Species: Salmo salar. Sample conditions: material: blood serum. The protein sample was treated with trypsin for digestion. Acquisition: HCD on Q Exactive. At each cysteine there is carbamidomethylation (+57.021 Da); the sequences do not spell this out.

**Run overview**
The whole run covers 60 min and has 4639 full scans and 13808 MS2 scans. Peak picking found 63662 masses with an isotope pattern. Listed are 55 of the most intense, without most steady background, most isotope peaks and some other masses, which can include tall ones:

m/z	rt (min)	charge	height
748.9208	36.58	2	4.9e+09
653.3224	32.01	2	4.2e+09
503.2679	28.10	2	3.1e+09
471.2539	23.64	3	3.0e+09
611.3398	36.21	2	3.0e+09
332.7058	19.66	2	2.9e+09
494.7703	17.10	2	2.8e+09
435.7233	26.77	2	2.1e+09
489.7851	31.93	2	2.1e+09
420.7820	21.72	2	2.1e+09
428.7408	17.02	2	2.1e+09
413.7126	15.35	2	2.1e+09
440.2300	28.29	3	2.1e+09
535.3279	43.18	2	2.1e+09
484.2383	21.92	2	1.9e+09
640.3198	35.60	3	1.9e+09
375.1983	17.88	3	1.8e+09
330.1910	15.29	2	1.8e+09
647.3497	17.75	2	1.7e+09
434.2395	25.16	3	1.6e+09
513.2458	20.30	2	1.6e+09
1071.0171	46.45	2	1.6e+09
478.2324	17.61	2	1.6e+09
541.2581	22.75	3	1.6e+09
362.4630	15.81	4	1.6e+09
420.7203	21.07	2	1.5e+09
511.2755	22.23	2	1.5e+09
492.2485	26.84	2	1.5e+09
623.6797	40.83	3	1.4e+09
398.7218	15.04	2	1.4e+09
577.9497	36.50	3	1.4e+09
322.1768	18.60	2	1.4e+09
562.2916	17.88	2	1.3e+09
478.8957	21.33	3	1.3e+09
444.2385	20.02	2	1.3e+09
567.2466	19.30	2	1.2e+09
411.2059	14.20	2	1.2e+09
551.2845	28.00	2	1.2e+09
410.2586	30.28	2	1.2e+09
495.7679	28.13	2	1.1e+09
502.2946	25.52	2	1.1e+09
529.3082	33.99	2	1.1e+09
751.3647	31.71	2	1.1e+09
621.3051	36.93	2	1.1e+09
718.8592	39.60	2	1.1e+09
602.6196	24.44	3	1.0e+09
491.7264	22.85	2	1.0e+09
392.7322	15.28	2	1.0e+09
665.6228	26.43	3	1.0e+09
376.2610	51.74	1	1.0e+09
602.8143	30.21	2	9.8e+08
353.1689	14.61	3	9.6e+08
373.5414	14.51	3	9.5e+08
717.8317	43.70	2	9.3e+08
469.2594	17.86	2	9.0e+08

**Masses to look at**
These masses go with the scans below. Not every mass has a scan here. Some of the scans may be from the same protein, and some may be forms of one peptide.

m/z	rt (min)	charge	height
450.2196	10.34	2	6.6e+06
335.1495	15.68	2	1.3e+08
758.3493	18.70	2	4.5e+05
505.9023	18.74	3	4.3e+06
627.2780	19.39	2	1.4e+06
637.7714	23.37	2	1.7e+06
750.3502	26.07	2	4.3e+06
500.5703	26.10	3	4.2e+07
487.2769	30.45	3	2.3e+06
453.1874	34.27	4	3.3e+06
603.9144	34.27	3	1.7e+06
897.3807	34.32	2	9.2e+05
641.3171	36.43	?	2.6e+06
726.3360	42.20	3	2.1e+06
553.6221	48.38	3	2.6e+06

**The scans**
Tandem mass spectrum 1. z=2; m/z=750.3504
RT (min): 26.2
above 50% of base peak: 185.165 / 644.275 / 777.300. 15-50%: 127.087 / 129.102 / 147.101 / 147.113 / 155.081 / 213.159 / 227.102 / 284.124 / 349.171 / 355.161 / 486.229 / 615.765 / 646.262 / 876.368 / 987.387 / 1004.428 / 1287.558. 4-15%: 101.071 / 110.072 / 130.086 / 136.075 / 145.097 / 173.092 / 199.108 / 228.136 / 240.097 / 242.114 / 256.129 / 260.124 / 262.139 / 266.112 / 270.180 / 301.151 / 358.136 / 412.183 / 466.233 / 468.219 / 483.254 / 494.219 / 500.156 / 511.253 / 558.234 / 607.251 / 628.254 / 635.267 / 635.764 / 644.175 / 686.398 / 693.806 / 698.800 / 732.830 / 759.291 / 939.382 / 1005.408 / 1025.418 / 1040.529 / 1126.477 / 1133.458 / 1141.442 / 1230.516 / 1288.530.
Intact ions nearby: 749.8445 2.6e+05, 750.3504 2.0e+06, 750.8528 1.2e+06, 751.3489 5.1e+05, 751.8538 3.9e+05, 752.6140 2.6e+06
First choice: LVGPEQVMCHSDK (confidence 0.99)
Source protein: Complement factor H-like (LOC106598656, A0ABM3EHC4)
Marked peaks: {"101.071": "Imm-Q", "110.072": "Imm-H", "127.087": "internal-GP-CO", "129.102": "y1-H2O+", "130.086": "y1-NH3+", "147.113": "y1+", "155.081": "internal-GP", "185.165": "a2+", "199.108": "internal-PE-CO", "213.159": "b2+", "227.102": "internal-PE", "228.136": "internal-QV", "262.139": "y2+", "266.112": "internal-GPE-H2O", "270.180": "b3+", "284.124": "internal-GPE", "349.171": "y3+", "355.161": "internal-PEQ", "412.183": "internal-GPEQ", "468.219": "y4-H2O+", "486.229": "y4+", "500.156": "internal-CHSD", "558.234": "y9-H2O++", "607.251": "y10-NH3++", "615.765": "y10++", "628.254": "y5-H2O+", "635.267": "y11-H2O++", "635.764": "y11-NH3++", "644.275": "y11++", "646.262": "y5+", "693.806": "y12++", "759.291": "y6-H2O+", "777.300": "y6+", "876.368": "y7+", "1004.428": "y8+", "1133.458": "y9+", "1230.516": "y10+"}

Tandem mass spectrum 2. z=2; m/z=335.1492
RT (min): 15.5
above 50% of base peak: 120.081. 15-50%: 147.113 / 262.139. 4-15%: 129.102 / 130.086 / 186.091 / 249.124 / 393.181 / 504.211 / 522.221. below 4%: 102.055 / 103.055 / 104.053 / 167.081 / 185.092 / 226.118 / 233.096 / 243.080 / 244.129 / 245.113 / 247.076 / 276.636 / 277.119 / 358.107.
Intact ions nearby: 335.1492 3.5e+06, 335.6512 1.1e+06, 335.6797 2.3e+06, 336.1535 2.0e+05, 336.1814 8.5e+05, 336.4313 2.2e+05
First choice: unknown

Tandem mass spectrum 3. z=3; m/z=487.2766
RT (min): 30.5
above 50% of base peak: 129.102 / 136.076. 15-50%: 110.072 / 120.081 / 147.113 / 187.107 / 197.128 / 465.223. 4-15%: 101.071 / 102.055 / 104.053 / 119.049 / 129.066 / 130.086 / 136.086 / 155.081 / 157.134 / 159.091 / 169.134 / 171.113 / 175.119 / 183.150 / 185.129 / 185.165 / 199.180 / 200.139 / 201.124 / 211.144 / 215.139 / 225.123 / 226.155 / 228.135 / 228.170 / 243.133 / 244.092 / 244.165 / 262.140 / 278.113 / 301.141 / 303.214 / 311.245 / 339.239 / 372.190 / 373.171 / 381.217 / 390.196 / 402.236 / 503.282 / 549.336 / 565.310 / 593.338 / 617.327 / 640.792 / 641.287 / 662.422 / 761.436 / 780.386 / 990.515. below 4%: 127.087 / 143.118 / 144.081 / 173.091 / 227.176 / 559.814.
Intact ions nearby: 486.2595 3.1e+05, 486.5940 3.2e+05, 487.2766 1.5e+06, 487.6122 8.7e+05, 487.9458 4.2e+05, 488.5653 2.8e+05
First choice: ELVKPLYNIQDK (confidence 0.99)
Source protein: Bleomycin hydrolase (LOC106580795, A0A1S3NQM5)
Marked peaks: {"101.071": "Imm-Q", "102.055": "a1+", "129.102": "y1-H2O+", "130.086": "y1-NH3+", "136.076": "Imm-Y", "147.113": "y1+", "215.139": "a2+", "225.123": "b2-H2O+", "243.133": "b2+", "262.140": "y2+", "339.239": "internal-KPL", "372.190": "y3-H2O+", "373.171": "y3-NH3+", "390.196": "y3+", "503.282": "y4+", "549.336": "b5-H2O+", "559.814": "y9++", "617.327": "y5+", "662.422": "b6-H2O+", "780.386": "y6+", "990.515": "y8+"}

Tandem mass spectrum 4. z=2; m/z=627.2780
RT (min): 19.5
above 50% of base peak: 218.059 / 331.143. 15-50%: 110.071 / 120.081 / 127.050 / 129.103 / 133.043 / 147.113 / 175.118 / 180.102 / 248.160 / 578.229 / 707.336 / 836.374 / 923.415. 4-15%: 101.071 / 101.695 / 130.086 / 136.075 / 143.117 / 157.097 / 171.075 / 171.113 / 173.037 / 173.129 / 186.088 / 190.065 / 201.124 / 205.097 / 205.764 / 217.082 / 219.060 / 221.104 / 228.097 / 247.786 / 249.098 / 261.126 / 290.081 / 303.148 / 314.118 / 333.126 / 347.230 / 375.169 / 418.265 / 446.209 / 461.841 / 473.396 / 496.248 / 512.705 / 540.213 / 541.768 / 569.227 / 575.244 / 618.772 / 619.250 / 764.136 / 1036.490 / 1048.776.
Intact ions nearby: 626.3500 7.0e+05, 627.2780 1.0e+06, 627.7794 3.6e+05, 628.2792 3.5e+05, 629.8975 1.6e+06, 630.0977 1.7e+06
First choice: CGLSEECAVTK (confidence 0.99)
Source protein: Myosin binding protein H-like isoform X1 (LOC100194559, A0ABM3DQ81)
Marked peaks: {"129.103": "y1-H2O+", "130.086": "y1-NH3+", "133.043": "a1+", "143.117": "internal-GL-CO", "147.113": "y1+", "171.113": "internal-GL", "173.129": "internal-LS-CO", "190.065": "a2+", "201.124": "internal-LS", "217.082": "internal-SE", "218.059": "b2+", "219.060": "b2+ isotope", "248.160": "y2+", "290.081": "internal-EC", "303.148": "a3+", "331.143": "b3+", "347.230": "y3+", "418.265": "y4+", "618.772": "prec-NH3++", "707.336": "y6+", "836.374": "y7+", "923.415": "y8+", "1036.490": "y9+"}

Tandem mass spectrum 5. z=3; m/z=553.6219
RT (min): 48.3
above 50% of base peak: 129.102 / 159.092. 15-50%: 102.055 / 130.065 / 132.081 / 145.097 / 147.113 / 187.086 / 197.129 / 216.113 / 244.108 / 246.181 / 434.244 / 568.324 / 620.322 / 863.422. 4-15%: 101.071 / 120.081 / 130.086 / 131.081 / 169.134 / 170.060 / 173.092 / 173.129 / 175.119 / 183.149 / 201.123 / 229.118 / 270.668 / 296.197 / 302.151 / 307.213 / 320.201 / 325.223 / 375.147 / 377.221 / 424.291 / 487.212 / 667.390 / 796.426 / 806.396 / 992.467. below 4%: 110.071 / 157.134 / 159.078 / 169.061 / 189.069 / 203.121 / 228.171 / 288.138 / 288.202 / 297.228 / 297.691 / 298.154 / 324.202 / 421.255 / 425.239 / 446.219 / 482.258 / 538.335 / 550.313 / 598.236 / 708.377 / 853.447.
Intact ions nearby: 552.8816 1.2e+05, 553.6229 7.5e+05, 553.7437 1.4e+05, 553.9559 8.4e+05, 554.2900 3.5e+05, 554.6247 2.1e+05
First choice: GWKPVVEGWWGMVK (confidence 0.99)
Source protein: Complement factor H-like (LOC106598656, A0ABM3EHC4)
Marked peaks: {"102.055": "Imm-E", "129.102": "y1-H2O+", "130.086": "y1-NH3+", "147.113": "y1+", "159.092": "Imm-W", "169.134": "internal-PV-CO", "189.069": "internal-GM", "197.129": "internal-PV", "201.123": "internal-VE-CO", "216.113": "a2+", "228.171": "y2-H2O+", "229.118": "internal-VE", "244.108": "b2+", "246.181": "y2+", "288.138": "internal-GMV", "296.197": "internal-PVV", "302.151": "y5-NH3++", "325.223": "internal-KPV", "375.147": "internal-WGM", "377.221": "y3+", "424.291": "internal-KPVV", "425.239": "internal-PVVE", "434.244": "y4+", "482.258": "internal-PVVEG", "487.212": "internal-GWWG", "550.313": "b5-H2O+", "568.324": "b5+", "620.322": "y5+", "667.390": "b6+", "708.377": "y12++", "796.426": "b7+", "806.396": "y6+", "863.422": "y7+", "992.467": "y8+"}

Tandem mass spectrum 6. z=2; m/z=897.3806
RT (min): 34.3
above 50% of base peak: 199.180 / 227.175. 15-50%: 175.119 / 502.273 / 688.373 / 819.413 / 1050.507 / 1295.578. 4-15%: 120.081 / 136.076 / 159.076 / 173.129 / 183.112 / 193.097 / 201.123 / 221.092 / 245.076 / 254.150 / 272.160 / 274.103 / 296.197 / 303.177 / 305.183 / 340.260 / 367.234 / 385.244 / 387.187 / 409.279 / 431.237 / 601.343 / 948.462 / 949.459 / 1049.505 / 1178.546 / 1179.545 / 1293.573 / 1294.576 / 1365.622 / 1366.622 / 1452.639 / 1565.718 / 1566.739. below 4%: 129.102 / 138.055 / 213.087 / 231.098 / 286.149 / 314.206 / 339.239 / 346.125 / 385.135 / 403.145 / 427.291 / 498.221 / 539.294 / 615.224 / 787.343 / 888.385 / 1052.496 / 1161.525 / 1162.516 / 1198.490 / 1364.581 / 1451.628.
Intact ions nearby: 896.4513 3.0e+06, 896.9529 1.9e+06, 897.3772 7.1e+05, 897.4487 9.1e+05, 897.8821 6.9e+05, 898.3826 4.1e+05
First choice: unknown

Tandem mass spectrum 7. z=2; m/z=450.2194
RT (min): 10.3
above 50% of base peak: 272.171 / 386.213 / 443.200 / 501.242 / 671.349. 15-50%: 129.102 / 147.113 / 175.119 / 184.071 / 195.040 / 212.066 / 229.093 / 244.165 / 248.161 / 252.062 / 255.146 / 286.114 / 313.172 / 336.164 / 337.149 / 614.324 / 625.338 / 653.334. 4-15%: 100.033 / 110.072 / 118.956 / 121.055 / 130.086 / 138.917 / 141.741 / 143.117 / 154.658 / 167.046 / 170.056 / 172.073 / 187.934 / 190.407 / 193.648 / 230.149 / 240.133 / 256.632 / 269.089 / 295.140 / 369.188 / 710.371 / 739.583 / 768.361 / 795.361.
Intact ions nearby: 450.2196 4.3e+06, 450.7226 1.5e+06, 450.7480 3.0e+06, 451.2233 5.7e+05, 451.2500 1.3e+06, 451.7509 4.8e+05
First choice: NNGIDNPR (confidence 0.99)
Source protein: Uncharacterized protein isoform X1 (LOC106581124, A0ABM3DIW4)
Marked peaks: {"172.073": "internal-NG", "175.119": "y1+", "212.066": "b2-NH3+", "229.093": "b2+", "255.146": "y2-NH3+", "269.089": "b3-NH3+", "272.171": "y2+", "286.114": "b3+", "369.188": "y3-NH3+", "386.213": "y3+", "501.242": "y4+", "614.324": "y5+", "653.334": "y6-H2O+", "671.349": "y6+", "768.361": "y7-NH3+"}

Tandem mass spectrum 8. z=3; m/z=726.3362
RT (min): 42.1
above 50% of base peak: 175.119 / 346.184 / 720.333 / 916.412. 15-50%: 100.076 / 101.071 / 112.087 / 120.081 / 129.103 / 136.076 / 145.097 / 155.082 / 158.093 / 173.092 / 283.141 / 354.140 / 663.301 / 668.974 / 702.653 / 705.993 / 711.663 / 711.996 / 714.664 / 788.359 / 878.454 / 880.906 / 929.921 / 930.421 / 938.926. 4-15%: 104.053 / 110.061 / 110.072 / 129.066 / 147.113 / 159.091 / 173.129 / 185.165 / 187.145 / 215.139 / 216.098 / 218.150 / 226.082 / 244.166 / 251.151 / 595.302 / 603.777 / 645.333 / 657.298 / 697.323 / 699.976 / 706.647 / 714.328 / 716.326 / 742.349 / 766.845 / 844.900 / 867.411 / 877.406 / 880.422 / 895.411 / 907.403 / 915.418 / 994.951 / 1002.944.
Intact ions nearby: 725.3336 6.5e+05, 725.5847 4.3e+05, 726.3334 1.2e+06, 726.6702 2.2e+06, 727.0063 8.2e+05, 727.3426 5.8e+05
First choice: unidentified

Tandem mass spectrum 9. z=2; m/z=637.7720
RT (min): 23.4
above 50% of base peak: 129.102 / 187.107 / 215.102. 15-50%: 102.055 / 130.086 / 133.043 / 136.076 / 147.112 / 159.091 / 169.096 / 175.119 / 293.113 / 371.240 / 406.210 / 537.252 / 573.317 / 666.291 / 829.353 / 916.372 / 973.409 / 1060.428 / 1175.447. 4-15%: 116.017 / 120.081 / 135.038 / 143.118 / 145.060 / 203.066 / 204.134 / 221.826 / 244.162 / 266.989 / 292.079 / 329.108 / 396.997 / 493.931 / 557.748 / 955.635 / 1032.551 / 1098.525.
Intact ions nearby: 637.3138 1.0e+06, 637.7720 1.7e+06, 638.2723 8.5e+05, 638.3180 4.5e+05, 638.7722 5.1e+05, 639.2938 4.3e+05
First choice: VDSGSYEMCVK (confidence 0.99)
Source protein: Myosin binding protein H-like isoform X1 (LOC100194559, A0ABM3DQ81)
Marked peaks: {"102.055": "Imm-E", "129.102": "y1-H2O+", "130.086": "y1-NH3+", "133.043": "Imm-C(cam)", "136.076": "Imm-Y", "145.060": "internal-SG", "147.112": "y1+", "187.107": "a2+", "203.066": "internal-DS", "215.102": "b2+", "292.079": "internal-MC", "293.113": "internal-YE", "406.210": "y3+", "537.252": "y4+", "666.291": "y5+", "829.353": "y6+", "916.372": "y7+", "973.409": "y8+", "1060.428": "y9+", "1175.447": "y10+"}

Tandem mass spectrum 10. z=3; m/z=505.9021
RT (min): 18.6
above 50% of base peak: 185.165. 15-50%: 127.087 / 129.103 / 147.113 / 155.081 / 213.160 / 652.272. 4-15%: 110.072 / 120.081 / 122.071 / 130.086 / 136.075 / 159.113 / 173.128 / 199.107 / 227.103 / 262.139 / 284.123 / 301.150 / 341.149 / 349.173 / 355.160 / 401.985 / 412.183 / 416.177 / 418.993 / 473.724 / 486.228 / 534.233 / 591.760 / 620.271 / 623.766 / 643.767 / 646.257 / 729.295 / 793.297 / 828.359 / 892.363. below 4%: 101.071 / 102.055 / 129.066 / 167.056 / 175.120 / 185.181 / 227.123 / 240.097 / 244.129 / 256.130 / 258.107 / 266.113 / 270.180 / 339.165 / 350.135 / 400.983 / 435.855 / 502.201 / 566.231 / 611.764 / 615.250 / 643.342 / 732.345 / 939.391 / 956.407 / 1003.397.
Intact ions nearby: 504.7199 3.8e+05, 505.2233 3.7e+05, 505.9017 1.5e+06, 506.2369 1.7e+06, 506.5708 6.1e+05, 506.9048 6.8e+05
Relative to scan 1, the neutral mass is about 16.00 Da heavier. The peaks in common include scan 1's b2+, b3+, y1+, y2+, y3+, y4+ and y5+. Moved by the same mass, divided by the ion's charge: that scan's y6+ to 793.297, y7+ to 892.363, y10++ to 623.766, y11++ to 652.272.
First choice: LVGPEQVM[Oxidation]CHSDK (confidence 0.99)
Source protein: Complement factor H-like (LOC106598656, A0ABM3EHC4)
Marked peaks: {"101.071": "Imm-Q", "102.055": "Imm-E", "110.072": "Imm-H", "127.087": "internal-GP-CO", "129.103": "y1-H2O+", "130.086": "y1-NH3+", "147.113": "y1+", "155.081": "internal-GP", "185.165": "a2+", "199.107": "internal-PE-CO", "213.160": "b2+", "227.103": "internal-PE", "240.097": "internal-EQ-H2O", "244.129": "y2-H2O+", "258.107": "internal-EQ", "262.139": "y2+", "266.113": "internal-GPE-H2O", "270.180": "b3+", "284.123": "internal-GPE", "349.173": "y3+", "355.160": "internal-PEQ", "412.183": "internal-GPEQ", "416.177": "y10+++", "486.228": "y4+", "502.201": "y8-NH3++", "566.231": "y9-H2O++", "591.760": "y10-CH4SO++", "615.250": "y10-NH3++", "620.271": "y11-CH4SO++", "623.766": "y10++", "643.767": "y11-NH3++", "646.257": "y5+", "652.272": "y11++", "729.295": "y6-CH4SO+", "793.297": "y6+", "892.363": "y7+", "1003.397": "y8-NH3+"}

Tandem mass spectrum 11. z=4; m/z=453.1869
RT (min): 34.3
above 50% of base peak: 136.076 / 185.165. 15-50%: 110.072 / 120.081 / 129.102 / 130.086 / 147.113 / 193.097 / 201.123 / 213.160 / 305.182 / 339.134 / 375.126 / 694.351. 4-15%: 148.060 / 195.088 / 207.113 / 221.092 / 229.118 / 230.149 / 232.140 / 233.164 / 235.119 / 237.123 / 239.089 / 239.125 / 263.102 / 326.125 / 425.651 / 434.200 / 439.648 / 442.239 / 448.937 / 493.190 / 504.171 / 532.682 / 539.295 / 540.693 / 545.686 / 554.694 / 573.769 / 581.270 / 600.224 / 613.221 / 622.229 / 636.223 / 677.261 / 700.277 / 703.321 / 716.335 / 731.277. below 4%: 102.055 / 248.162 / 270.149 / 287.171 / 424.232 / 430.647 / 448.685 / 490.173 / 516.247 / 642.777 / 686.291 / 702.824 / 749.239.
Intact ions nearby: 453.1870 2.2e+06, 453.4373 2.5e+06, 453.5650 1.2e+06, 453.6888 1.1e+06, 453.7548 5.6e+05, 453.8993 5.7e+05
First choice: GYFDLDEETYPHGTK with a calcium ion in place of two protons (+37.947 Da); the site is not settled (confidence 0.90)
Source protein: Complement factor H-like (LOC106598656, A0ABM3EHC4)
Marked peaks: {"102.055": "Imm-E", "110.072": "Imm-H", "120.081": "Imm-F", "129.102": "y1-H2O+", "130.086": "y1-NH3+", "136.076": "Imm-Y", "147.113": "y1+", "193.097": "a2+", "195.088": "internal-HG", "201.123": "internal-DL-CO", "221.092": "b2+", "229.118": "internal-DL", "230.149": "y2-H2O+", "235.119": "internal-PH", "248.162": "y2+", "263.102": "internal-FD", "270.149": "y5++", "287.171": "y3-H2O+", "305.182": "y3+", "424.232": "y4-H2O+", "442.239": "y4+", "448.685": "prec-H2O++++", "448.937": "prec-NH3++++", "539.295": "y5+", "749.239": "b6+"}

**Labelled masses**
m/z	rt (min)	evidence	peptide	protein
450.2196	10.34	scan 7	NNGIDNPR	Uncharacterized protein isoform X1 (A0ABM3DIW4)
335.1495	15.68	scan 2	unassigned	-
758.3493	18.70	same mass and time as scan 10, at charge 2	LVGPEQVM[Oxidation]CHSDK	Complement factor H-like (A0ABM3EHC4)
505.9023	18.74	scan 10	LVGPEQVM[Oxidation]CHSDK	Complement factor H-like (A0ABM3EHC4)
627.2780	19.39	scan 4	CGLSEECAVTK	Myosin binding protein H-like isoform X1 (A0ABM3DQ81)
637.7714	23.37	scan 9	VDSGSYEMCVK	Myosin binding protein H-like isoform X1 (A0ABM3DQ81)
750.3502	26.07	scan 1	LVGPEQVMCHSDK	Complement factor H-like (A0ABM3EHC4)
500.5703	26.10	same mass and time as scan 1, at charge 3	LVGPEQVMCHSDK	Complement factor H-like (A0ABM3EHC4)
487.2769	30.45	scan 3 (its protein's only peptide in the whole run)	ELVKPLYNIQDK	Bleomycin hydrolase (A0A1S3NQM5) (rests on one peptide)
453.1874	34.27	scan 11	GYFDLDEETYPHGTK + a calcium ion in place of two protons (+37.947 Da) (site open)	Complement factor H-like (A0ABM3EHC4)
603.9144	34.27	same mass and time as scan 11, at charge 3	GYFDLDEETYPHGTK with a calcium ion in place of two protons (+37.947 Da); the site is not settled	Complement factor H-like (A0ABM3EHC4)
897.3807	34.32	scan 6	unassigned	-
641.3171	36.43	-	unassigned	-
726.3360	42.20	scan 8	unassigned	-
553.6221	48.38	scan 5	GWKPVVEGWWGMVK	Complement factor H-like (A0ABM3EHC4)

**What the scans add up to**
- Scans 1, 5, 10 and 11: 3 peptides of Complement factor H-like (LOC106598656, A0ABM3EHC4). These scans cover residues 44-58, 66-79 and 1258-1270 of its 1299 residues.
- Scans 4 and 9: 2 peptides of Myosin binding protein H-like isoform X1 (LOC100194559, A0ABM3DQ81). These scans cover residues 280-290 and 387-397 of its 529 residues.